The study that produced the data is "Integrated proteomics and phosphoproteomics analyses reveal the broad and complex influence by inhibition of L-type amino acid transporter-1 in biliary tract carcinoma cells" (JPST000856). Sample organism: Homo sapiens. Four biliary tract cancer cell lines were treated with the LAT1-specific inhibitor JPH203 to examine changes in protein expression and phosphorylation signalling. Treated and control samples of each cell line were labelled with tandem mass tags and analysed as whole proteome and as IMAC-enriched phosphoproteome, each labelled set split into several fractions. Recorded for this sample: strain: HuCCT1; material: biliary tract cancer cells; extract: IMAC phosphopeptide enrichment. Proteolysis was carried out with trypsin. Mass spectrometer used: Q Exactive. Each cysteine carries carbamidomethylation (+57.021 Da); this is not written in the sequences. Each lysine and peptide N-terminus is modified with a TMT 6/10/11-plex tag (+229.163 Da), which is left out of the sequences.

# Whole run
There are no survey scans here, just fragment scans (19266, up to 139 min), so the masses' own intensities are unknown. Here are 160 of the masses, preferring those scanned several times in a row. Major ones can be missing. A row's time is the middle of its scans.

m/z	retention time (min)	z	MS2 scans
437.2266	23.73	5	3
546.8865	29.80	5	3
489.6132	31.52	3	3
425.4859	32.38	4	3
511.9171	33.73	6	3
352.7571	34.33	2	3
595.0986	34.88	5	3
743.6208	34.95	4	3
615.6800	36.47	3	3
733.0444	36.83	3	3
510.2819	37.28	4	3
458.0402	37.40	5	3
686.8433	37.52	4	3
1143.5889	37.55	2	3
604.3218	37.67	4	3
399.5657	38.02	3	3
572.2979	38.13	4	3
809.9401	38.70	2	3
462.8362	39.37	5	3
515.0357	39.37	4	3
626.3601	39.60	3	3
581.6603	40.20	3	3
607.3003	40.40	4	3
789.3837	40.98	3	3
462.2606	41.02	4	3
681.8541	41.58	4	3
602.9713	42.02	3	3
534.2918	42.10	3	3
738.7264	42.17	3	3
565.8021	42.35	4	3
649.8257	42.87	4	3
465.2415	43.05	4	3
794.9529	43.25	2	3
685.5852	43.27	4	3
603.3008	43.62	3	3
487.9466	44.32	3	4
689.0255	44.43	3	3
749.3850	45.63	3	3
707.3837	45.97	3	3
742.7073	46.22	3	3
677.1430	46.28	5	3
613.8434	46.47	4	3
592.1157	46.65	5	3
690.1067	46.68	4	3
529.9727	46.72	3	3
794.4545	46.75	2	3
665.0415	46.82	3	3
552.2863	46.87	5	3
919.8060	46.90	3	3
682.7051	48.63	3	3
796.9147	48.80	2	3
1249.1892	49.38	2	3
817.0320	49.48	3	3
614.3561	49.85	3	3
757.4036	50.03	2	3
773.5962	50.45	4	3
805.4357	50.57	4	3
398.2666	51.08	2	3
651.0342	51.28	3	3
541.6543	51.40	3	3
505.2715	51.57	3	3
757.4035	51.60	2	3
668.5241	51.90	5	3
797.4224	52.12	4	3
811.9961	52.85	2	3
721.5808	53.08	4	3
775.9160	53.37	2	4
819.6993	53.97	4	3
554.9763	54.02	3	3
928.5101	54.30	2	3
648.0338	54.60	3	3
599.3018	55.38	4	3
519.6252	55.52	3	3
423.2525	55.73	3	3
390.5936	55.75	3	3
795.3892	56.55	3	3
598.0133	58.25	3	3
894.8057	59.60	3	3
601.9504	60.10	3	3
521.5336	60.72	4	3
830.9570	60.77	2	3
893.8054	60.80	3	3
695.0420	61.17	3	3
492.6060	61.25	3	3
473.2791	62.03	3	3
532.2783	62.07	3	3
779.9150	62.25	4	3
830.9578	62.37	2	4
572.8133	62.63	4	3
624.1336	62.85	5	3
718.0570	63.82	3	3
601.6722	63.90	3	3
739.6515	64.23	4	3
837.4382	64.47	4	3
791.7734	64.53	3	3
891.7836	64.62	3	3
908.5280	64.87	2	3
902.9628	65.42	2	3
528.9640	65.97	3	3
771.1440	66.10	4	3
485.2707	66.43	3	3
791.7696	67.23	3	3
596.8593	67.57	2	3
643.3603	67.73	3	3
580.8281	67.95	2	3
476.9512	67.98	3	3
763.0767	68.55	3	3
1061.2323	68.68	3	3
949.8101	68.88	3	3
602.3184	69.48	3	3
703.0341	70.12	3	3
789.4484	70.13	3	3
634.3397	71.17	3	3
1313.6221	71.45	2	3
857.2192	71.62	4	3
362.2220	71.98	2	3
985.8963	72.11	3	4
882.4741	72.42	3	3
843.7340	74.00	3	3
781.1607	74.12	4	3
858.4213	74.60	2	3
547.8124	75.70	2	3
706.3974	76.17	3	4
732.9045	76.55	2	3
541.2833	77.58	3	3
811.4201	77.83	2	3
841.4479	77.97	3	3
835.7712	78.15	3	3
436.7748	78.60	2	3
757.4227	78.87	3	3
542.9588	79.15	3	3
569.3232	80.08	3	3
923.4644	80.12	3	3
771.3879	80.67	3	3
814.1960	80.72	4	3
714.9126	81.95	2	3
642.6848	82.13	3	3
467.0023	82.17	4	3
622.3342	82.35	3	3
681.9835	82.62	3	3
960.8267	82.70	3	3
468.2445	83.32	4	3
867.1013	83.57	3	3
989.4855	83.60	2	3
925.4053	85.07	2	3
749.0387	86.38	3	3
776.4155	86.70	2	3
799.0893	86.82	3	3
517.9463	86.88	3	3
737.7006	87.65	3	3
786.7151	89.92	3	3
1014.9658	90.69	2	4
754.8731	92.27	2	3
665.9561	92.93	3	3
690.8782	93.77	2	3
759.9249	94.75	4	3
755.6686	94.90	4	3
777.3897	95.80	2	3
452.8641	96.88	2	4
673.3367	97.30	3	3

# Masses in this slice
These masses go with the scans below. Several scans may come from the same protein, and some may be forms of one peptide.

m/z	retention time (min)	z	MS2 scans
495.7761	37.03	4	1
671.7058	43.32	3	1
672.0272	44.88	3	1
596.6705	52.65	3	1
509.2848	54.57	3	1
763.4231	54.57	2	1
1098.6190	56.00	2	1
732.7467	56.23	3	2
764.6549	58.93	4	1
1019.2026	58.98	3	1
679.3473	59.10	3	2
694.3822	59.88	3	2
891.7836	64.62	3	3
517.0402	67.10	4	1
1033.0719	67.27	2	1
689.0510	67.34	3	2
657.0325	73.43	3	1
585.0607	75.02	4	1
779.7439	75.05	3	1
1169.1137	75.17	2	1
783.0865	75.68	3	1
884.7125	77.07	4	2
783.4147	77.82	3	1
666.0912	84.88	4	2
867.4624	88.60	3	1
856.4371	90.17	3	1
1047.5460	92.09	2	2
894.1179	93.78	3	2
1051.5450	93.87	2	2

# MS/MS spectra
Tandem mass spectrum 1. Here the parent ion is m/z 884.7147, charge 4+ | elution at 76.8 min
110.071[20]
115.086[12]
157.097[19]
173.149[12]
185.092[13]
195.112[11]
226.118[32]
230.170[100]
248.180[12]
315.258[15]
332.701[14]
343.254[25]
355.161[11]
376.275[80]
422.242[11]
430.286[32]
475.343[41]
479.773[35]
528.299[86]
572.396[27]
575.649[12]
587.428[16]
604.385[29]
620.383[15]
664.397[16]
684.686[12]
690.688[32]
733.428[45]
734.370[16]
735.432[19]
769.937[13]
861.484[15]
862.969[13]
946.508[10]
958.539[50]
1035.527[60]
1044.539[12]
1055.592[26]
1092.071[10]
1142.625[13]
Suggested sequence: LSPHAFKTES(ph)GEETDLISPPQEEVK (confidence 55%); LSPHAFKT(ph)ESGEETDLISPPQEEVK (confidence 30%)
Source protein: Trans-Golgi network integral membrane protein 2 (TGOLN2, O43493)
Peak annotations (first sequence):
  110.07 imm H
  157.10 internal SP-CO
  185.09 internal SP
  195.11 internal PP
  226.12 internal PQ
  230.17 intact tag
  315.26 a1
  332.70 b4²⁺
  343.25 b1
  355.16 internal PQE
  376.28 y1
  422.24 y5-H2O²⁺
  430.29 b2
  475.34 y2
  479.77 y6²⁺
  528.30 y7²⁺
  604.39 y3
  620.38 b7²⁺
  664.40 b4
  733.43 y4
  735.43 b5
  769.94 b10-H3PO4²⁺
  861.48 y5
  862.97 b12-H3PO4²⁺
  958.54 y6
  1035.53 b15-H3PO4²⁺
  1055.59 y7
  1092.07 b16-H3PO4²⁺
  1142.63 y8

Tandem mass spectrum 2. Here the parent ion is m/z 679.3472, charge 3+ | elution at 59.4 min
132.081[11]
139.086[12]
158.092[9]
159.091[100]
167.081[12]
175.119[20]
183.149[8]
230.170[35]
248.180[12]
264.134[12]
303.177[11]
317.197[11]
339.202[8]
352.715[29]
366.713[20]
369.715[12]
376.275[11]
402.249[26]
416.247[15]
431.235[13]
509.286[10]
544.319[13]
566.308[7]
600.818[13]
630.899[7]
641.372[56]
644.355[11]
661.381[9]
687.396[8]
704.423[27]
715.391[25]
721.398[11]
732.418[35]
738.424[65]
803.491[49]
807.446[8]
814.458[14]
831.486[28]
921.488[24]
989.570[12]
Suggested sequence: RTSSAVWNS(ph)PPLQGAR (confidence 99%)
Source protein: Inner centromere protein (INCENP, Q9NQS7)
Peak annotations:
  158.09 y1-NH3
  159.09 imm W
  175.12 y1
  230.17 intact tag
  303.18 y3
  339.20 internal PLQ
  366.71 b5²⁺
  369.72 y7²⁺
  416.25 b6²⁺
  431.24 y4
  509.29 b7²⁺
  544.32 y5
  566.31 b8²⁺
  600.82 b9-H3PO4²⁺
  641.37 y6
  644.36 b4-NH3
  661.38 b4
  704.42 a5
  715.39 b5-NH3
  721.40 y7-NH3
  732.42 b5
  738.42 y7
  803.49 a6
  807.45 y8-H3PO4
  814.46 b6-NH3
  831.49 b6
  921.49 y9-H3PO4

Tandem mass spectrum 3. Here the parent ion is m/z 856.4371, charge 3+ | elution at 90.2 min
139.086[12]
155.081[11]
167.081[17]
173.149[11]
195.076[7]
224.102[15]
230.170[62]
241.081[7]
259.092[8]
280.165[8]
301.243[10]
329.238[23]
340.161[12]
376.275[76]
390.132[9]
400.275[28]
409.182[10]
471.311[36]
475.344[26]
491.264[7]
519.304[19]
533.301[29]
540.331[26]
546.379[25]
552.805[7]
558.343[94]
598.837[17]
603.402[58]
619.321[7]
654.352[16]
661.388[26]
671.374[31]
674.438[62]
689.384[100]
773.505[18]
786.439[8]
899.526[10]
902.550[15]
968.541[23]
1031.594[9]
Suggested sequence: VAASMPLS(ph)PGGQMEEVAGAVK (confidence 99%)
Source protein: Histone-lysine N-methyltransferase 2B (KMT2B, Q9UMN6)
Peak annotations:
  155.08 internal PG
  230.17 intact tag
  241.08 internal EE-H2O
  259.09 internal EE
  301.24 a1
  329.24 b1
  340.16 internal PGGQ
  376.28 y1
  390.13 internal MEE
  400.28 b2
  471.31 b3
  475.34 y2
  540.33 b4-H2O
  546.38 y3
  558.34 b4
  603.40 y4
  661.39 a5
  671.37 b5-H2O
  674.44 y5
  689.38 b5
  773.51 y6
  786.44 b6
  899.53 b7
  902.55 y7
  968.54 b8-H3PO4
  1031.59 y8

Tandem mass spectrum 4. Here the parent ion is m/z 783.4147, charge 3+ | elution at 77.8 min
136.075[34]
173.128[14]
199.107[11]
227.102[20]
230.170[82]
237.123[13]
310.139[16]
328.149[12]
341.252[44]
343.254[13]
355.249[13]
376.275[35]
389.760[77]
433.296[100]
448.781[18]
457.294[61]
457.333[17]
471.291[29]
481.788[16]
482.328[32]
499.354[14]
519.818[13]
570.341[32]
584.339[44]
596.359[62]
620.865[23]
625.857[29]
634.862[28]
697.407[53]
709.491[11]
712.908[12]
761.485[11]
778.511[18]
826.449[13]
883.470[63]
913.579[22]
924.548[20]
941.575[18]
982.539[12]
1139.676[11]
Suggested sequence: LRPLS(ph)YPQTVGETYGK isolated at M+1 (confidence 99%)
Source protein: Isoform B of Ras-related C3 botulinum toxin substrate 1 (RAC1, P63000-2)
Peak annotations:
  136.08 imm Y
  230.17 intact tag
  343.25 b1
  355.25 b4²⁺
  376.28 y1
  389.76 b5-H3PO4²⁺
  433.30 y2
  471.29 b6-H3PO4²⁺
  482.33 b2-NH3
  499.35 b2
  519.82 b7-H3PO4²⁺
  596.36 y3
  697.41 y4
  709.49 b4
  778.51 b5-H3PO4
  826.45 y5
  883.47 y6
  941.58 b6-H3PO4
  982.54 y7

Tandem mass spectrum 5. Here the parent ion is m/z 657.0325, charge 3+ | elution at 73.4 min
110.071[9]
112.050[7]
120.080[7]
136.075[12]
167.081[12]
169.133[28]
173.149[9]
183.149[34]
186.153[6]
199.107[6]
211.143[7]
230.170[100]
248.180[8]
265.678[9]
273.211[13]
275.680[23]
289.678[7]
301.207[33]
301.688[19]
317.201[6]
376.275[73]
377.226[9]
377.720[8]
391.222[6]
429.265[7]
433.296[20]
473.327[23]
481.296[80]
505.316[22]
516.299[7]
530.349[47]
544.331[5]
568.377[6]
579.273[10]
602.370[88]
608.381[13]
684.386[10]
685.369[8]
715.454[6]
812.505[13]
Suggested sequence: APT(ph)PPSTPVPLPEK (confidence 98%)
Source protein: Histone-lysine N-methyltransferase 2B (KMT2B, Q9UMN6)
Peak annotations:
  183.15 internal PL-CO
  199.11 internal TP
  211.14 internal PL
  230.17 intact tag
  273.21 a1
  301.21 b1
  301.69 y3²⁺
  376.28 y1
  481.30 b3-H3PO4
  505.32 y2
  579.27 b3
  602.37 y3
  715.45 y4
  812.51 y5

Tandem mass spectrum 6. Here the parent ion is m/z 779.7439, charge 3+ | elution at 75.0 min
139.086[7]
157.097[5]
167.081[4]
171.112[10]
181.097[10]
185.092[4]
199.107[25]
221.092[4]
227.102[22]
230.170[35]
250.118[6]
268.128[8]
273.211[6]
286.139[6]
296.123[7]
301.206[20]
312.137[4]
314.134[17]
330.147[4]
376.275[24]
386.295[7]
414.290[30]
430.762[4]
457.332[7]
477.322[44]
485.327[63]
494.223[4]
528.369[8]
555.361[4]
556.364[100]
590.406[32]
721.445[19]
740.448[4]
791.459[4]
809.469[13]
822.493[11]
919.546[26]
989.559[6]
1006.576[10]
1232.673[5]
Suggested sequence: ALAAPSS(ph)PTPESPTMLTK (confidence 85%); ALAAPSSPT(ph)PESPTMLTK (confidence 15%)
Source protein: Inner centromere protein (INCENP, Q9NQS7)
Peak annotations (first sequence):
  157.10 internal PS-CO
  167.08 internal PS-H2O
  171.11 internal PT-CO
  181.10 internal PT-H2O
  185.09 internal PS
  199.11 internal PT
  227.10 internal PE
  230.17 intact tag
  268.13 internal SPT-H2O
  273.21 a1
  286.14 internal SPT
  296.12 internal PES-H2O
  301.21 b1
  312.14 internal PTM-H2O
  314.13 internal PES
  330.15 internal PTM
  376.28 y1
  386.30 a2
  414.29 b2
  457.33 a3
  477.32 y2
  485.33 b3
  528.37 a4
  556.36 b4
  590.41 y3
  721.45 y4
  740.45 b6
  809.47 b7-H3PO4
  822.49 y5
  919.55 y6
  989.56 y7-NH3
  1006.58 y7
  1232.67 y9

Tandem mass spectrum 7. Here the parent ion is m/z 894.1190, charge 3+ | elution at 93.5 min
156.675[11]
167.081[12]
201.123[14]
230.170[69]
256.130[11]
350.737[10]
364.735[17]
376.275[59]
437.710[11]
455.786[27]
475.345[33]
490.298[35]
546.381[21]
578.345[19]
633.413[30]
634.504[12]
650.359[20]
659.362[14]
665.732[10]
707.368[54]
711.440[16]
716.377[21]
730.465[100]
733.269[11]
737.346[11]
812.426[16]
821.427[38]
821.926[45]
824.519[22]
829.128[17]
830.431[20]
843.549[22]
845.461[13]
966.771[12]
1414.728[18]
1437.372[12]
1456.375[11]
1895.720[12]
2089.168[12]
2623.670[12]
Suggested sequence: TLQRLS(ph)S(ph)GFDDIDLPSAVK (confidence 90%)
Source protein: Plakophilin-3 (PKP3, Q9Y446)
Peak annotations:
  230.17 intact tag
  256.13 internal PSA
  364.74 b4²⁺
  376.28 y1
  455.79 b6-H3PO4²⁺
  475.35 y2
  546.38 y3
  633.41 y4
  711.44 b4-NH3
  716.38 y11-NH3²⁺
  730.47 y5
  824.52 b5-NH3
  843.55 y6

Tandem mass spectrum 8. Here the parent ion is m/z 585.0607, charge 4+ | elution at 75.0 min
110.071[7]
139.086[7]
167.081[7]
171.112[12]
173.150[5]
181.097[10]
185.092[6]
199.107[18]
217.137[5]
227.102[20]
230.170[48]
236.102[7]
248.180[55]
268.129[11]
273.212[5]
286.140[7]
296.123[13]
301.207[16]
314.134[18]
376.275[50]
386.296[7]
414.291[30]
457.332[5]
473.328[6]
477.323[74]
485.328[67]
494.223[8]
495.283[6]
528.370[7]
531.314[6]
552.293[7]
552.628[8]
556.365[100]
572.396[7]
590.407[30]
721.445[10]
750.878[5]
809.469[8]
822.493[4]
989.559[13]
Suggested sequence: ALAAPSS(ph)PTPESPTMLTK (confidence 50%); ALAAPSSPT(ph)PESPTMLTK (confidence 20%); ALAAPS(ph)SPTPESPTMLTK (confidence 15%); ALAAPSSPTPES(ph)PTMLTK (confidence 15%)
Source protein: Inner centromere protein (INCENP, Q9NQS7)
Peak annotations (first sequence):
  167.08 internal PS-H2O
  171.11 internal PT-CO
  181.10 internal PT-H2O
  185.09 internal PS
  199.11 internal PT
  227.10 internal PE
  230.17 intact tag
  268.13 internal SPT-H2O
  273.21 a1
  286.14 internal SPT
  296.12 internal PES-H2O
  301.21 b1
  314.13 internal PES
  376.28 y1
  386.30 a2
  414.29 b2
  457.33 a3
  477.32 y2
  485.33 b3
  495.28 y7-NH3²⁺
  528.37 a4
  556.37 b4
  572.40 y3-H2O
  590.41 y3
  721.45 y4
  809.47 b7-H3PO4
  822.49 y5
  989.56 y7-NH3

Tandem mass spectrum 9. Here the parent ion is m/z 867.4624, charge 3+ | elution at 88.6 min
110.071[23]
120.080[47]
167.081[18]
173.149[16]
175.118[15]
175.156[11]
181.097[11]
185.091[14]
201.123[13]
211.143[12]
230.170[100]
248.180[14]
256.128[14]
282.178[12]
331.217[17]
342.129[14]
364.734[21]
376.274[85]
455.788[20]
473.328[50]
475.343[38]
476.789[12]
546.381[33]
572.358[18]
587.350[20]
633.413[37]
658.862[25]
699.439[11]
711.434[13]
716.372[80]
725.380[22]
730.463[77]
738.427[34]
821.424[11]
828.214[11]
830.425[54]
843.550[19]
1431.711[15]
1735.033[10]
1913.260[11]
Relative to scan 7, this peptide measures about 79.97 Da lighter. The peaks in common include scan 7's b4²⁺, y1, y2, y3, y4, y5 and y6.
Suggested sequence: TLQRLS(ph)SGFDDIDLPSAVK (confidence 90%); TLQRLSS(ph)GFDDIDLPSAVK (confidence 5%)
Source protein: Plakophilin-3 (PKP3, Q9Y446)
Peak annotations (first sequence):
  120.08 imm F
  167.08 internal PS-H2O
  185.09 internal PS
  211.14 internal LP
  230.17 intact tag
  256.13 internal PSA
  331.22 b1
  364.73 b4²⁺
  376.27 y1
  455.79 b6-H3PO4²⁺
  475.34 y2
  546.38 y3
  572.36 b3
  633.41 y4
  658.86 b10-H3PO4²⁺
  711.43 b4-NH3
  716.37 b11-H3PO4²⁺
  730.46 y5
  830.43 b13-H3PO4²⁺
  843.55 y6

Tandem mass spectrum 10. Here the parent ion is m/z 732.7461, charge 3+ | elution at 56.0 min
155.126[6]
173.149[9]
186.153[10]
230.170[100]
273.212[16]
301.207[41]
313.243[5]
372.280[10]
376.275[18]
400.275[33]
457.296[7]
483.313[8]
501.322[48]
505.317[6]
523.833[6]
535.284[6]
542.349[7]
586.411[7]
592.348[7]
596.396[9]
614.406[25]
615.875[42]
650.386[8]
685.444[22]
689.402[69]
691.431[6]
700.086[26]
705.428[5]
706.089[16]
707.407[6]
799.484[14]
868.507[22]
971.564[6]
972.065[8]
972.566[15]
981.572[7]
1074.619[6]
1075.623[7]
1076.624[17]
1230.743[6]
Suggested sequence: AVTIANS(ph)PSKPSEK (confidence 99%)
Source protein: Serum response factor-binding protein 1 (SRFBP1, Q8NEF9)
Peak annotations:
  230.17 intact tag
  273.21 a1
  301.21 b1
  372.28 a2
  376.28 y1
  400.28 b2
  483.31 b3-H2O
  501.32 b3
  505.32 y2
  523.83 y5²⁺
  542.35 internal PSK
  586.41 a4
  592.35 y3
  596.40 b4-H2O
  614.41 b4
  615.88 y7²⁺
  650.39 y8-H3PO4²⁺
  685.44 b5
  689.40 y4
  700.09 precursor-H3PO4³⁺
  705.43 b10-H3PO4²⁺
  707.41 y9-H3PO4²⁺
  799.48 b6
  868.51 b7-H3PO4
  1230.74 y7

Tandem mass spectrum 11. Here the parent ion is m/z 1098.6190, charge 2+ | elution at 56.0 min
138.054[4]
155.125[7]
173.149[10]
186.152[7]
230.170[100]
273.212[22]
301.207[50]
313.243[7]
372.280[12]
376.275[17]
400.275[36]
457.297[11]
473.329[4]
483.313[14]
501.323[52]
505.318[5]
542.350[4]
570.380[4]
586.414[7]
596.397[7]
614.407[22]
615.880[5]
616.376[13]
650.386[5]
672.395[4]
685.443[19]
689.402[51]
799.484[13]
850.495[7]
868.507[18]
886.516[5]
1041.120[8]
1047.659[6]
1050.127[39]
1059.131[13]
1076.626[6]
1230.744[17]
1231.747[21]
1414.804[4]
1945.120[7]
The same neutral mass as scan 10, at another charge and at about the same time. Shared peaks include that scan's b4, b5, b6, y1, y2, y4, y7 and y7²⁺.
Suggested sequence: AVTIANS(ph)PSKPSEK (confidence 98%)
Source protein: Serum response factor-binding protein 1 (SRFBP1, Q8NEF9)
Peak annotations:
  230.17 intact tag
  273.21 a1
  301.21 b1
  372.28 a2
  376.28 y1
  400.28 b2
  473.33 a3
  483.31 b3-H2O
  501.32 b3
  505.32 y2
  542.35 internal PSK
  586.41 a4
  596.40 b4-H2O
  614.41 b4
  615.88 y7²⁺
  650.39 y8-H3PO4²⁺
  685.44 b5
  689.40 y4
  799.48 b6
  868.51 b7-H3PO4
  1230.74 y7
  1231.75 y7 iso1

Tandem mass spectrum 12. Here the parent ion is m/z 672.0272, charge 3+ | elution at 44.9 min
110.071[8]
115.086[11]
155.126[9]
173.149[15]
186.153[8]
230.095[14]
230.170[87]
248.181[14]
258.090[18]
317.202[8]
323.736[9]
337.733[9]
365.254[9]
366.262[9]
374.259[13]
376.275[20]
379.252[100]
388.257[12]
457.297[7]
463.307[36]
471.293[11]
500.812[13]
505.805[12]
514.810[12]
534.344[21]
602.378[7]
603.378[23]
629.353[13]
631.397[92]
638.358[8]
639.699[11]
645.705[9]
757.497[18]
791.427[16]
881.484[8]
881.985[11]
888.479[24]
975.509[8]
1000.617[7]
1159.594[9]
Suggested sequence: SKT(ph)PSSPCPASK (confidence 98%)
Source protein: Inner centromere protein (INCENP, Q9NQS7)
Peak annotations:
  230.10 internal PC-CO
  230.17 intact tag
  258.09 internal PC
  317.20 b1
  337.73 b2²⁺
  376.28 y1
  379.25 b3-H3PO4²⁺
  463.31 y2
  471.29 b5-H3PO4²⁺
  514.81 b6-H3PO4²⁺
  534.34 y3
  631.40 y4
  757.50 b3-H3PO4
  791.43 y5
  888.48 y6
  975.51 y7
  1159.59 y9

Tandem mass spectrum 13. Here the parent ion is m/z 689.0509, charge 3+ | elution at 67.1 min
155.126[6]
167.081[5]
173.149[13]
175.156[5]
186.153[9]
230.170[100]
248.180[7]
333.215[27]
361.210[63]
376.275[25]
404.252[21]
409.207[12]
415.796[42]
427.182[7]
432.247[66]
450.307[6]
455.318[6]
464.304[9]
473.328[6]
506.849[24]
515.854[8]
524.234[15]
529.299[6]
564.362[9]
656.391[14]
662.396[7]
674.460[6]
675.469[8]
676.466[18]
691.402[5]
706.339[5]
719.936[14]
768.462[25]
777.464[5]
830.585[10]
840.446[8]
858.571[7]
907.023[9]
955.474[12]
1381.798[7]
Suggested sequence: MAPPVDDLS(ph)PKK (confidence 99%)
Source protein: PHD finger protein 3 (PHF3, Q92576)
Peak annotations:
  230.17 intact tag
  333.22 a1
  361.21 b1
  376.28 y1
  404.25 a2
  409.21 internal PPVD
  415.80 y3²⁺
  427.18 internal PVDD
  432.25 b2
  450.31 y4-H3PO4²⁺
  455.32 internal PK
  506.85 y5-H3PO4²⁺
  524.23 internal PPVDD
  529.30 b3
  564.36 y6-H3PO4²⁺
  656.39 precursor-H3PO4³⁺
  719.94 y9-H3PO4²⁺
  768.46 y10-H3PO4²⁺
  830.59 y3
  840.45 b6
  955.47 b7

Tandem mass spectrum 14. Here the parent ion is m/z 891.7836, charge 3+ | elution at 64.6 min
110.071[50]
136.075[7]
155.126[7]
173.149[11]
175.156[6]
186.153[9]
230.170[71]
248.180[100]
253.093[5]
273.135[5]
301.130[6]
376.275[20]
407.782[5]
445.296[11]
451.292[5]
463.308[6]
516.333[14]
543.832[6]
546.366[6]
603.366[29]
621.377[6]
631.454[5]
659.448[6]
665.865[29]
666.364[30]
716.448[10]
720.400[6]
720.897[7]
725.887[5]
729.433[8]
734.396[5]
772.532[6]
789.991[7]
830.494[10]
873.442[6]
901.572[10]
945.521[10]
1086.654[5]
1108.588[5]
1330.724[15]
Suggested sequence: unassigned

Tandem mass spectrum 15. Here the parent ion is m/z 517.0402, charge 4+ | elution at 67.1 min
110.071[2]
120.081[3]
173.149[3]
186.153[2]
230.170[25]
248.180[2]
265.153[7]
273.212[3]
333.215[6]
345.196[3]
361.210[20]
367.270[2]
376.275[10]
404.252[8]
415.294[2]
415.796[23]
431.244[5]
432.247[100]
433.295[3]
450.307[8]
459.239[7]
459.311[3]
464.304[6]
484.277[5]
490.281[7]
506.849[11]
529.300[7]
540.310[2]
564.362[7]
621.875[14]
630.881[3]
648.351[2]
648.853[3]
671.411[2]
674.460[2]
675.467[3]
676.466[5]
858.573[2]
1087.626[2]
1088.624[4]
The same neutral mass as scan 13, in a different charge state and at about the same time. Shared peaks include scan 13's b1, b2, b3, y1 and y3²⁺.
Suggested sequence: MAPPVDDLS(ph)PKK (confidence 99%)
Source protein: PHD finger protein 3 (PHF3, Q92576)
Peak annotations:
  230.17 intact tag
  333.22 a1
  361.21 b1
  367.27 y2²⁺
  376.28 y1
  404.25 a2
  415.80 y3²⁺
  432.25 b2
  450.31 y4-H3PO4²⁺
  506.85 y5-H3PO4²⁺
  529.30 b3
  564.36 y6-H3PO4²⁺
  621.88 y7-H3PO4²⁺
  671.41 y8-H3PO4²⁺

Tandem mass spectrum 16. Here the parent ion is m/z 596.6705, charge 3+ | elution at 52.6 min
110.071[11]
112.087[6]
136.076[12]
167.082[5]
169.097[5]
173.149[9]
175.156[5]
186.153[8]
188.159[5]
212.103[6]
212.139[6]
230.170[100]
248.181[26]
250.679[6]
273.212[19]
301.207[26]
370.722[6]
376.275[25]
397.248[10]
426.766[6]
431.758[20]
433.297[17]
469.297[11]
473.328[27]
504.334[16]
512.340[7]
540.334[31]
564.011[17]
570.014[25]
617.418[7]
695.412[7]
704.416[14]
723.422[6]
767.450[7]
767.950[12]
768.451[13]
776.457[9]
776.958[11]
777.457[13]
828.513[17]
Suggested sequence: APAAPRS(ph)PNLAGK (confidence 99%)
Source protein: Microtubule cross-linking factor 1 (MTCL1, Q9Y4B5)
Peak annotations:
  112.09 imm R-NH3
  230.17 intact tag
  273.21 a1
  301.21 b1
  376.28 y1
  397.25 b6²⁺
  431.76 b7-H3PO4²⁺
  433.30 y2
  469.30 b3
  504.33 y3
  512.34 a4
  540.33 b4
  564.01 precursor-H3PO4³⁺
  617.42 y4
  695.41 y12-H3PO4²⁺
  776.46 b6-NH3
  828.51 y6

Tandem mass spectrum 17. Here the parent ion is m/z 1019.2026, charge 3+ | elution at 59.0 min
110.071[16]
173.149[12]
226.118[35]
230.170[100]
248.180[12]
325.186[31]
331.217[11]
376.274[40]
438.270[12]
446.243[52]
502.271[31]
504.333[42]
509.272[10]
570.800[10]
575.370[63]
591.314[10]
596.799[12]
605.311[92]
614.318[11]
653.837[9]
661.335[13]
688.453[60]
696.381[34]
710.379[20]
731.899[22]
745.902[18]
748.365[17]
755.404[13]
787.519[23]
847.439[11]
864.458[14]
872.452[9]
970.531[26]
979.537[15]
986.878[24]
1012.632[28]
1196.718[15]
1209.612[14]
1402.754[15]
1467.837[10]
Suggested sequence: TDSQSVRHS(ph)PIAPSSPSPQVLAQK (confidence 99%)
Source protein: Inner centromere protein (INCENP, Q9NQS7)
Peak annotations:
  110.07 imm H
  226.12 internal PQ
  230.17 intact tag
  325.19 internal PQV
  331.22 b1
  376.27 y1
  438.27 internal PQVL
  446.24 b2
  502.27 b7²⁺
  504.33 y2
  509.27 internal PSPQV
  570.80 b8²⁺
  575.37 y3
  605.31 b9-H3PO4²⁺
  653.84 b10-H3PO4²⁺
  661.34 b4
  688.45 y4
  710.38 b11-H3PO4²⁺
  745.90 b12-H3PO4²⁺
  748.37 b5
  787.52 y5
  847.44 b6
  1012.63 y7
  1196.72 y9
  1209.61 b9-H3PO4
  1467.84 y12

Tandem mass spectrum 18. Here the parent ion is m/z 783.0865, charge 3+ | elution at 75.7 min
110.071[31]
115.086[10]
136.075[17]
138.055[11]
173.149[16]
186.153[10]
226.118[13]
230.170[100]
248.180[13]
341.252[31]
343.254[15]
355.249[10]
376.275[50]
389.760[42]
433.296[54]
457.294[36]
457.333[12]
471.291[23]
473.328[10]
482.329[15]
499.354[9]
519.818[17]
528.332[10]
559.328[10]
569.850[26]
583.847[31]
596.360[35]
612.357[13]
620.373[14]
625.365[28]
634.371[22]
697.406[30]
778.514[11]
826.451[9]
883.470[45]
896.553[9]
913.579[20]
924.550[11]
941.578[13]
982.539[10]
Suggested sequence: LRPLS(ph)YPQTVGETYGK (confidence 99%)
Source protein: Isoform B of Ras-related C3 botulinum toxin substrate 1 (RAC1, P63000-2)
Peak annotations:
  136.08 imm Y
  226.12 internal PQ
  230.17 intact tag
  343.25 b1
  355.25 b4²⁺
  376.28 y1
  389.76 b5-H3PO4²⁺
  433.30 y2
  471.29 b6-H3PO4²⁺
  482.33 b2-NH3
  499.35 b2
  519.82 b7-H3PO4²⁺
  583.85 b8-H3PO4²⁺
  596.36 y3
  634.37 b9-H3PO4²⁺
  697.41 y4
  778.51 b5-H3PO4
  826.45 y5
  883.47 y6
  941.58 b6-H3PO4
  982.54 y7

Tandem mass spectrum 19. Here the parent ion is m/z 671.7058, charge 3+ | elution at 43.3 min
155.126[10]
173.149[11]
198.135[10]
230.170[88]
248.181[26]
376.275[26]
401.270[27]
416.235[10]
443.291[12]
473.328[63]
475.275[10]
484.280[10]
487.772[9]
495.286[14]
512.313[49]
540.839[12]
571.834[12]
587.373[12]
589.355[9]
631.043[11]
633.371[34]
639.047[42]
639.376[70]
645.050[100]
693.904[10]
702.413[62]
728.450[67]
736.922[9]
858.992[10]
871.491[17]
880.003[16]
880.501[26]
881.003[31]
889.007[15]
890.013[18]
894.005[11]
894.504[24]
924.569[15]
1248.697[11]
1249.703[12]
Suggested sequence: GRS(ph)PPERPVPGTPK (confidence 99%)
Source protein: Microtubule cross-linking factor 1 (MTCL1, Q9Y4B5)
Peak annotations:
  230.17 intact tag
  376.28 y1
  443.29 b2
  473.33 y2
  512.31 b3-H3PO4
  540.84 y8²⁺
  639.05 precursor-H3PO4³⁺
  639.38 precursor-H3PO4³⁺ iso1
  693.90 y11-NH3²⁺
  702.41 y11²⁺
  728.45 y5
  736.92 y12-H3PO4²⁺
  924.57 y7

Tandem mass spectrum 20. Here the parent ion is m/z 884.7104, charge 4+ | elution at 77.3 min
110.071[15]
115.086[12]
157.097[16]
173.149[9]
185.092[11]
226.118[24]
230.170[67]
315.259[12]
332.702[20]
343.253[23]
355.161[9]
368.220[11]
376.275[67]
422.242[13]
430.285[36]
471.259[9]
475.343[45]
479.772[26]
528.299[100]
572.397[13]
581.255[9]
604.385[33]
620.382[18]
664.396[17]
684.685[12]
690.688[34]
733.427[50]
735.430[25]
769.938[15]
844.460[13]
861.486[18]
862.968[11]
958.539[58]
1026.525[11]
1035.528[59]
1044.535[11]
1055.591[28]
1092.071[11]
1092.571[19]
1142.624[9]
Suggested sequence: LSPHAFKTES(ph)GEETDLISPPQEEVK (confidence 60%); LSPHAFKT(ph)ESGEETDLISPPQEEVK (confidence 35%)
Source protein: Trans-Golgi network integral membrane protein 2 (TGOLN2, O43493)
Peak annotations (first sequence):
  110.07 imm H
  157.10 internal SP-CO
  185.09 internal SP
  226.12 internal PQ
  230.17 intact tag
  315.26 a1
  332.70 b4²⁺
  343.25 b1
  355.16 internal PQE
  368.22 b5²⁺
  376.28 y1
  422.24 y5-H2O²⁺
  430.29 b2
  471.26 y6-NH3²⁺
  475.34 y2
  479.77 y6²⁺
  528.30 y7²⁺
  581.26 internal PPQEE
  604.39 y3
  620.38 b7²⁺
  664.40 b4
  733.43 y4
  735.43 b5
  769.94 b10-H3PO4²⁺
  844.46 y5-NH3
  861.49 y5
  862.97 b12-H3PO4²⁺
  958.54 y6
  1035.53 b15-H3PO4²⁺
  1055.59 y7
  1092.07 b16-H3PO4²⁺
  1092.57 b16-H3PO4²⁺ iso1
  1142.62 y8

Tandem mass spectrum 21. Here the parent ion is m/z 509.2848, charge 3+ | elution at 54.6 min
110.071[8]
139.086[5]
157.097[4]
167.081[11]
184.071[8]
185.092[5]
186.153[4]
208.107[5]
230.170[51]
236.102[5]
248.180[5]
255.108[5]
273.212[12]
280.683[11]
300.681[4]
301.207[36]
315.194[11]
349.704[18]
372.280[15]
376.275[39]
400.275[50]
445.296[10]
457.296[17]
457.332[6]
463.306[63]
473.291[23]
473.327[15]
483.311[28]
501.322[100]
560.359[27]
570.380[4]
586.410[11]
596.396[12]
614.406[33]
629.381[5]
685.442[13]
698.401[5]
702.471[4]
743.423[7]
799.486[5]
Against scan 10, the neutral mass is about 670.38 Da lighter. Shared peaks include scan 10's b1, b2, b3, b4, b5, b6 and y1. Shifted by that mass, divided by the ion's charge: that scan's y7 to 560.36 (y3 here), y7²⁺ to 280.68 (y3²⁺ here).
Suggested sequence: AVTIANS(ph)PSK (confidence 99%)
Source protein: Serum response factor-binding protein 1 (SRFBP1, Q8NEF9)
Peak annotations:
  157.10 internal PS-CO
  167.08 internal PS-H2O
  185.09 internal PS
  230.17 intact tag
  273.21 a1
  280.68 y3²⁺
  301.21 b1
  315.19 y4-H3PO4²⁺
  372.28 a2
  376.28 y1
  400.28 b2
  445.30 y2-H2O
  463.31 y2
  473.33 a3
  483.31 b3-H2O
  501.32 b3
  560.36 y3
  586.41 a4
  596.40 b4-H2O
  614.41 b4
  629.38 y4-H3PO4
  685.44 b5
  743.42 y5-H3PO4
  799.49 b6

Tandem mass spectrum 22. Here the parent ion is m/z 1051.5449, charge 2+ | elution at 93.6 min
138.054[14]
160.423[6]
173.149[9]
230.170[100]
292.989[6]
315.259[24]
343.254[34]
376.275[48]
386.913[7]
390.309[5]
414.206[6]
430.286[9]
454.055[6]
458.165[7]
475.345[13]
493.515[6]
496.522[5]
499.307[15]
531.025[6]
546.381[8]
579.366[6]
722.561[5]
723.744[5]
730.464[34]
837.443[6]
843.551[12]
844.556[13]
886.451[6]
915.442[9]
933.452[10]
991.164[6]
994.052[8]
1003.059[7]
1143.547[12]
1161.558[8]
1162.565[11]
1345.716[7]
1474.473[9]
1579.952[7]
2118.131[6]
Compared with scan 9, this peptide measures about 498.29 Da lighter. Recurring here: scan 9's y1, y2, y3, y5 and y6.
Suggested sequence: LSS(ph)GFDDIDLPSAVK (confidence 98%)
Source protein: Plakophilin-3 (PKP3, Q9Y446)
Peak annotations:
  230.17 intact tag
  315.26 a1
  343.25 b1
  376.28 y1
  430.29 b2
  475.35 y2
  499.31 b3-H3PO4
  546.38 y3
  730.46 y5
  843.55 y6
  844.56 y6 iso1
  933.45 b7-H3PO4
  1161.56 b9-H3PO4
  1162.57 b9-H3PO4 iso1

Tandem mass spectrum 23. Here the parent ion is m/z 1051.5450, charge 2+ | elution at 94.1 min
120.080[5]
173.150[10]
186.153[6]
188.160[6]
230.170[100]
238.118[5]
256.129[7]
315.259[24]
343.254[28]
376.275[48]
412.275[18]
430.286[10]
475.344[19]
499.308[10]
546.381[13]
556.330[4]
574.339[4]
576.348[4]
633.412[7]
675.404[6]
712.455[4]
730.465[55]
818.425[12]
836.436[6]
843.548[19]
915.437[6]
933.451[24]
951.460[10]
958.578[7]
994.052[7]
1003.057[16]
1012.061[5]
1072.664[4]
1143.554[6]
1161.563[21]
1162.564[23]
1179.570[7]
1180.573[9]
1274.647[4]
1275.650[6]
Same precursor as scan 22. Shared peaks include scan 22's b1, b2, y1, y2, y3, y5 and y6.
Suggested sequence: LSS(ph)GFDDIDLPSAVK (confidence 85%); LS(ph)SGFDDIDLPSAVK (confidence 15%)
Source protein: Plakophilin-3 (PKP3, Q9Y446)
Peak annotations (first sequence):
  120.08 imm F
  230.17 intact tag
  238.12 internal PSA-H2O
  256.13 internal PSA
  315.26 a1
  343.25 b1
  376.28 y1
  412.28 b2-H2O
  430.29 b2
  475.34 y2
  499.31 b3-H3PO4
  546.38 y3
  556.33 b4-H3PO4
  633.41 y4
  712.46 y5-H2O
  730.47 y5
  818.43 b6-H3PO4
  843.55 y6
  933.45 b7-H3PO4
  958.58 y7
  1161.56 b9-H3PO4
  1162.56 b9-H3PO4 iso1
  1274.65 b10-H3PO4
  1275.65 b10-H3PO4 iso1

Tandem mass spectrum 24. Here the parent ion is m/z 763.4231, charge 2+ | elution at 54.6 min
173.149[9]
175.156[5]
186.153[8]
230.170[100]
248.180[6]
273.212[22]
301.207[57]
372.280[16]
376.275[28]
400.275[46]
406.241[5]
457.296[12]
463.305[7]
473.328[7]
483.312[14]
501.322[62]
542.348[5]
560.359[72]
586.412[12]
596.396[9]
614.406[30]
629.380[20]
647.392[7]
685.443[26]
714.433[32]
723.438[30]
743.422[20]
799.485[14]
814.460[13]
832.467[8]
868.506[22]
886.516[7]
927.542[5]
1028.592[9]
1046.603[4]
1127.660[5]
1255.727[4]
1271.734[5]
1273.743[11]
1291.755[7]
The same neutral mass as scan 21, in a different charge state and at about the same time. Shared peaks include scan 21's b2, b3, b4, b5, b6, y1, y2 and y3.
Suggested sequence: AVTIANS(ph)PSK (confidence 99%)
Source protein: Serum response factor-binding protein 1 (SRFBP1, Q8NEF9)
Peak annotations:
  230.17 intact tag
  273.21 a1
  301.21 b1
  372.28 a2
  376.28 y1
  400.28 b2
  463.31 y2
  473.33 a3
  483.31 b3-H2O
  501.32 b3
  542.35 y3-H2O
  560.36 y3
  586.41 a4
  596.40 b4-H2O
  614.41 b4
  629.38 y4-H3PO4
  685.44 b5
  714.43 precursor-H3PO4²⁺
  743.42 y5-H3PO4
  799.49 b6
  814.46 y6-H3PO4
  868.51 b7-H3PO4
  927.54 y7-H3PO4
  1028.59 y8-H3PO4
  1127.66 y9-H3PO4

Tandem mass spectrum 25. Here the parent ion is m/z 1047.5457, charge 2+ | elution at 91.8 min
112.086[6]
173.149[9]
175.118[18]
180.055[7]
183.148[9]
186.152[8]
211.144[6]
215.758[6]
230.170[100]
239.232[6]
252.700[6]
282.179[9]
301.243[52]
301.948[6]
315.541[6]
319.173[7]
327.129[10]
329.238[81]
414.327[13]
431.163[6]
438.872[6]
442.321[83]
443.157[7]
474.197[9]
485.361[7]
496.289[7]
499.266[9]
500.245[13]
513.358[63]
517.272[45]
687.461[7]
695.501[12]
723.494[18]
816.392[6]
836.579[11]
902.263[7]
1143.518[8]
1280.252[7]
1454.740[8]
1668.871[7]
Suggested sequence: VLAPILPDNFST(ph)PTGSR (confidence 80%); VLAPILPDNFS(ph)TPTGSR (confidence 20%)
Source protein: Inner centromere protein (INCENP, Q9NQS7)
Peak annotations (first sequence):
  112.09 imm R-NH3
  175.12 y1
  183.15 internal PI-CO
  211.14 internal PI
  230.17 intact tag
  282.18 internal LAP
  301.24 a1
  319.17 y3
  327.13 internal PDN
  329.24 b1
  414.33 a2
  442.32 b2
  474.20 internal PDNF
  485.36 a3
  499.27 y5-H2O
  500.25 y5-NH3
  513.36 b3
  517.27 y5
  695.50 a5
  723.49 b5
  836.58 b6

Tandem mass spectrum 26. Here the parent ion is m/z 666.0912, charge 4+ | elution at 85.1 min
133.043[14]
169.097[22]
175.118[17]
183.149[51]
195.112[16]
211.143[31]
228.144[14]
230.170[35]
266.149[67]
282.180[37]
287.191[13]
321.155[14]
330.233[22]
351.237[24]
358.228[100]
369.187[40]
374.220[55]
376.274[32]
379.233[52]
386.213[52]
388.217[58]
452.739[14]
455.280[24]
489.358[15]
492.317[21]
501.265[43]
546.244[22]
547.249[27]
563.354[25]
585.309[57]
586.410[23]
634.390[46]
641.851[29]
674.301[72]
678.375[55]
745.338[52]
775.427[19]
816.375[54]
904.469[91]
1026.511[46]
Suggested sequence: GAPPGS(ph)PEPPALLAAPLAAGACPGGR (confidence 99%)
Source protein: Microtubule cross-linking factor 1 (MTCL1, Q9Y4B5)
Peak annotations:
  133.04 imm C(cam)
  169.10 internal AP
  175.12 y1
  183.15 internal PL-CO
  195.11 internal PP
  211.14 internal PL
  230.17 intact tag
  266.15 internal APP
  282.18 internal PAL
  287.19 b1
  330.23 a2
  358.23 b2
  369.19 y4-NH3
  379.23 internal PPAL
  386.21 y4
  455.28 b3
  492.32 internal PPALL
  546.24 y5
  563.35 internal PPALLA
  674.30 y7
  678.38 b6-H3PO4
  745.34 y8
  775.43 b7-H3PO4
  816.38 y9
  904.47 b8-H3PO4
  1026.51 y11

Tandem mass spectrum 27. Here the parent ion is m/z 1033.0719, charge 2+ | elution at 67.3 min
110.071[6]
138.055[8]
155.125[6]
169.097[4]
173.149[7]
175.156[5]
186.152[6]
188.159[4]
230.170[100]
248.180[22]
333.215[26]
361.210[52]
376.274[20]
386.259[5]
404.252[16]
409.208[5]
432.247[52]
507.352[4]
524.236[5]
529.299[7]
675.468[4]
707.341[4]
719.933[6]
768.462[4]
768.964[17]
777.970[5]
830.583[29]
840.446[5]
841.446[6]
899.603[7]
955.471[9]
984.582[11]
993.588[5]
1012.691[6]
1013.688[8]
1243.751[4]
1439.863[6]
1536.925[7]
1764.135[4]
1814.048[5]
The same neutral mass as scan 13, in a different charge state and at about the same time. Recurring here: scan 13's b1, b2, b3, b6, b7, y1 and y3.
Suggested sequence: MAPPVDDLS(ph)PKK (confidence 99%)
Source protein: PHD finger protein 3 (PHF3, Q92576)
Peak annotations:
  169.10 internal AP
  230.17 intact tag
  333.22 a1
  361.21 b1
  376.27 y1
  404.25 a2
  409.21 internal PPVD
  432.25 b2
  524.24 internal PPVDD
  529.30 b3
  719.93 y9-H3PO4²⁺
  768.46 y10-H3PO4²⁺
  830.58 y3
  840.45 b6
  899.60 y4-H3PO4
  955.47 b7
  1012.69 y5-H3PO4

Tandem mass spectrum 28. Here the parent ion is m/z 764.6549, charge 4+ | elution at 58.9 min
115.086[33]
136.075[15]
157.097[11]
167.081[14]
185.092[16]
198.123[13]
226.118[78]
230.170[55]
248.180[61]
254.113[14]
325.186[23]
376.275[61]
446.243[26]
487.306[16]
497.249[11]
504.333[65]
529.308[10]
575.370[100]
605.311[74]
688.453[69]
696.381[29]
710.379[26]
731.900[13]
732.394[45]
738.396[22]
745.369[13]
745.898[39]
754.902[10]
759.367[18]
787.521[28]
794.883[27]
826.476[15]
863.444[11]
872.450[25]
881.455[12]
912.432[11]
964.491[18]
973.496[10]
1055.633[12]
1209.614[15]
Suggested sequence: TDS(ph)QSVRHSPIAPSSPSPQVLAQK (confidence 40%); TDSQSVRHS(ph)PIAPSSPSPQVLAQK (confidence 40%); TDSQS(ph)VRHSPIAPSSPSPQVLAQK (confidence 15%)
Source protein: Inner centromere protein (INCENP, Q9NQS7)
Peak annotations (first sequence):
  157.10 internal SP-CO
  167.08 internal SP-H2O
  185.09 internal SP
  198.12 internal PQ-CO
  226.12 internal PQ
  230.17 intact tag
  325.19 internal PQV
  376.28 y1
  446.24 b2
  487.31 y2-NH3
  504.33 y2
  575.37 y3
  605.31 b9-H3PO4²⁺
  688.45 y4
  710.38 b11-H3PO4²⁺
  745.90 b12-H3PO4²⁺
  759.37 b11²⁺
  787.52 y5
  794.88 b12²⁺
  826.48 y14²⁺
  881.46 b15-H3PO4²⁺
  973.50 b17-H3PO4²⁺
  1209.61 b9-H3PO4

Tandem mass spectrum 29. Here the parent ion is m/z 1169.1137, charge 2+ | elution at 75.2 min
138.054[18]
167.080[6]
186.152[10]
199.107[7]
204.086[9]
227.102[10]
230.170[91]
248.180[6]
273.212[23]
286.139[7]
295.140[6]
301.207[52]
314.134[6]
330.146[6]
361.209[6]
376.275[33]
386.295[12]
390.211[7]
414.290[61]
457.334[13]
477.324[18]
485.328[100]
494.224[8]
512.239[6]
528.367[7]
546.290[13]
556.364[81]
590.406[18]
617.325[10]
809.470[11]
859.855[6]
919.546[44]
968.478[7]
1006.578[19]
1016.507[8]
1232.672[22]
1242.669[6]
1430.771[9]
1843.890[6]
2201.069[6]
The same neutral mass as scan 6, at another charge and at about the same time. Shared peaks include that scan's b3, b4, y1, y2, y3, y6, y7 and y9.
Suggested sequence: ALAAPSS(ph)PTPESPTMLTK (confidence 60%); ALAAPS(ph)SPTPESPTMLTK (confidence 35%)
Source protein: Inner centromere protein (INCENP, Q9NQS7)
Peak annotations (first sequence):
  199.11 internal PT
  227.10 internal PE
  230.17 intact tag
  273.21 a1
  286.14 internal SPT
  301.21 b1
  314.13 internal PES
  330.15 internal PTM
  376.28 y1
  386.30 a2
  414.29 b2
  457.33 a3
  477.32 y2
  485.33 b3
  528.37 a4
  556.36 b4
  590.41 y3
  809.47 b7-H3PO4
  919.55 y6
  1006.58 y7
  1232.67 y9
  1430.77 y11

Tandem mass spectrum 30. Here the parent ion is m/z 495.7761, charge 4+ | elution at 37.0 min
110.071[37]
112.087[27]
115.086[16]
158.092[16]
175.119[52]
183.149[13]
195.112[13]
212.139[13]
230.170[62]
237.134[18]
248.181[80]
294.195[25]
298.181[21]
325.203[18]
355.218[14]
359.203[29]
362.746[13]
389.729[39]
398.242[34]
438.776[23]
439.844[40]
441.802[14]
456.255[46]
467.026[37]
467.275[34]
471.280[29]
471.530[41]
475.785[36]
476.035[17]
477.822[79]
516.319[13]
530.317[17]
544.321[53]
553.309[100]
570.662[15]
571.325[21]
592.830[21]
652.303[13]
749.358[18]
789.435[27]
Suggested sequence: SRRPS(ph)PLAPRPPPSR (confidence 80%); S(ph)RRPSPLAPRPPPSR (confidence 5%)
Source protein: Histone-lysine N-methyltransferase 2B (KMT2B, Q9UMN6)
Peak annotations (first sequence):
  112.09 imm R-NH3
  158.09 y1-NH3
  175.12 y1
  230.17 intact tag
  355.22 b4-NH3²⁺
  359.20 y3
  398.24 b5-H3PO4²⁺
  456.26 y4
  471.28 precursor-H3PO4⁴⁺
  471.53 precursor-H3PO4⁴⁺ iso1
  544.32 y10²⁺
  553.31 y5
  789.44 y7-NH3

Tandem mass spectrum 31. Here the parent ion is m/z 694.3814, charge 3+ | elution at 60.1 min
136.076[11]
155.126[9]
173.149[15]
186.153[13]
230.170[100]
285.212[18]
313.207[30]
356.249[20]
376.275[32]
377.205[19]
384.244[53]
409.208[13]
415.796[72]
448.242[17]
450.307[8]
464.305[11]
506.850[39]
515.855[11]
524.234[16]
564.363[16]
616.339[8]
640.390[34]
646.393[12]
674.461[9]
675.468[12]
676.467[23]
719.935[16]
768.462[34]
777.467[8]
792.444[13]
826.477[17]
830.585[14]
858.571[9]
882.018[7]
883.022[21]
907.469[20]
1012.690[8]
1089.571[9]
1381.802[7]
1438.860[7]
Against scan 15, this peptide measures about 15.99 Da heavier. The peaks in common include scan 15's y1 and y3²⁺. Shifted by that mass: that scan's b1 to 377.21, b2 to 448.24.
Suggested sequence: M(ox)APPVDDLS(ph)PKK (confidence 99%)
Source protein: PHD finger protein 3 (PHF3, Q92576)
Peak annotations:
  230.17 intact tag
  376.28 y1
  377.21 b1
  384.24 b2-CH4SO
  409.21 internal PPVD
  415.80 y3²⁺
  448.24 b2
  450.31 y4-H3PO4²⁺
  506.85 y5-H3PO4²⁺
  524.23 internal PPVDD
  564.36 y6-H3PO4²⁺
  719.94 y9-H3PO4²⁺
  768.46 y10-H3PO4²⁺
  792.44 b6-CH4SO
  830.59 y3
  907.47 b7-CH4SO
  1012.69 y5-H3PO4
  1438.86 y9-H3PO4

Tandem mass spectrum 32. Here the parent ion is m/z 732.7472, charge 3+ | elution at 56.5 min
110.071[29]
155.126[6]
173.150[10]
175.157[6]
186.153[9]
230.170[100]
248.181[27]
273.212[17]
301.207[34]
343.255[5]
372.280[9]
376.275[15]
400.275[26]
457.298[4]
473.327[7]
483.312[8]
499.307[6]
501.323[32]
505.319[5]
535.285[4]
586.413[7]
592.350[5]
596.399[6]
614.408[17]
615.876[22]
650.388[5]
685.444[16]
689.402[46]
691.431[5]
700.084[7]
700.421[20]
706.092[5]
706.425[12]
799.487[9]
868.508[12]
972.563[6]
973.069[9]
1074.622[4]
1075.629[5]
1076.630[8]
Same precursor as scan 10. The peaks in common include scan 10's b4, b5, b6, y1, y2, y3, y4 and y7²⁺.
Suggested sequence: AVTIANS(ph)PSKPSEK (confidence 99%)
Source protein: Serum response factor-binding protein 1 (SRFBP1, Q8NEF9)
Peak annotations:
  230.17 intact tag
  273.21 a1
  301.21 b1
  372.28 a2
  376.28 y1
  400.28 b2
  473.33 a3
  483.31 b3-H2O
  501.32 b3
  505.32 y2
  586.41 a4
  592.35 y3
  596.40 b4-H2O
  614.41 b4
  615.88 y7²⁺
  650.39 y8-H3PO4²⁺
  685.44 b5
  689.40 y4
  700.08 precursor-H3PO4³⁺
  799.49 b6
  868.51 b7-H3PO4

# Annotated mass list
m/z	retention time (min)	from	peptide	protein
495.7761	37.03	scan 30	SRRPS(ph)PLAPRPPPSR (site uncertain)	KMT2B
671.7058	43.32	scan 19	GRS(ph)PPERPVPGTPK	MTCL1
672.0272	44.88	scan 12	SKT(ph)PSSPCPASK	INCENP
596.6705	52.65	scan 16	APAAPRS(ph)PNLAGK	MTCL1
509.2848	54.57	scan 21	AVTIANS(ph)PSK	SRFBP1
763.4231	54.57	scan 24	AVTIANS(ph)PSK	SRFBP1
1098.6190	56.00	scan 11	AVTIANS(ph)PSKPSEK	SRFBP1
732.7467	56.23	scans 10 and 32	AVTIANS(ph)PSKPSEK	SRFBP1
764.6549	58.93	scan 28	TDS(ph)QSVRHSPIAPSSPSPQVLAQK (site uncertain)	INCENP
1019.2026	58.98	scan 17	TDSQSVRHS(ph)PIAPSSPSPQVLAQK	INCENP
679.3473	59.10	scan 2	RTSSAVWNS(ph)PPLQGAR	INCENP
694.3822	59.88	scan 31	M(ox)APPVDDLS(ph)PKK	PHF3
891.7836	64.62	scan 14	not assigned	-
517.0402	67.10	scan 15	MAPPVDDLS(ph)PKK	PHF3
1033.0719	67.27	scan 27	MAPPVDDLS(ph)PKK	PHF3
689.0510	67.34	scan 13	MAPPVDDLS(ph)PKK	PHF3
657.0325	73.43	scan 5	APT(ph)PPSTPVPLPEK	KMT2B
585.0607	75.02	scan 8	ALAAPSS(ph)PTPESPTMLTK (site uncertain)	INCENP
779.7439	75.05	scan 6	ALAAPSS(ph)PTPESPTMLTK (site uncertain)	INCENP
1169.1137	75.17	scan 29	ALAAPSS(ph)PTPESPTMLTK (site uncertain)	INCENP
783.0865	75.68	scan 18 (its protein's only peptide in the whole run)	LRPLS(ph)YPQTVGETYGK	RAC1 (rests on one peptide)
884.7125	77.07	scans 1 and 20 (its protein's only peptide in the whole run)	LSPHAFKTES(ph)GEETDLISPPQEEVK (site uncertain)	TGOLN2 (rests on one peptide)
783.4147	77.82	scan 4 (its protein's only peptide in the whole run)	LRPLS(ph)YPQTVGETYGK isolated at M+1	RAC1 (rests on one peptide)
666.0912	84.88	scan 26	GAPPGS(ph)PEPPALLAAPLAAGACPGGR	MTCL1
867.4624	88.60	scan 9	TLQRLS(ph)SGFDDIDLPSAVK (site uncertain)	PKP3
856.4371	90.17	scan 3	VAASMPLS(ph)PGGQMEEVAGAVK	KMT2B
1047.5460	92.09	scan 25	VLAPILPDNFST(ph)PTGSR (site uncertain)	INCENP
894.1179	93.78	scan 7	TLQRLS(ph)S(ph)GFDDIDLPSAVK	PKP3
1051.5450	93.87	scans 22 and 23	LSS(ph)GFDDIDLPSAVK	PKP3

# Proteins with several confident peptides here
- Scans 2, 6, 8, 12, 17, 25, 28 and 29: 5 peptides of Inner centromere protein (INCENP, Q9NQS7). These scans cover residues 137-154, 281-321, 476-487 and 891-906 of its 918 residues.
- Scans 3, 5 and 30: 3 peptides of Histone-lysine N-methyltransferase 2B (KMT2B, Q9UMN6). These scans cover residues 586-599, 814-834 and 1913-1927 of its 2715 residues.
- Scans 7, 9, 22 and 23: 2 peptides of Plakophilin-3 (PKP3, Q9Y446). These scans cover residues 308-326 of its 797 residues.
- Scans 10, 11, 21, 24 and 32: 2 peptides of Serum response factor-binding protein 1 (SRFBP1, Q8NEF9). These scans cover residues 197-210 of its 429 residues.
- Scans 16, 19 and 26: 3 peptides of Microtubule cross-linking factor 1 (MTCL1, Q9Y4B5). These scans cover residues 71-83, 258-283 and 304-317 of its 1905 residues.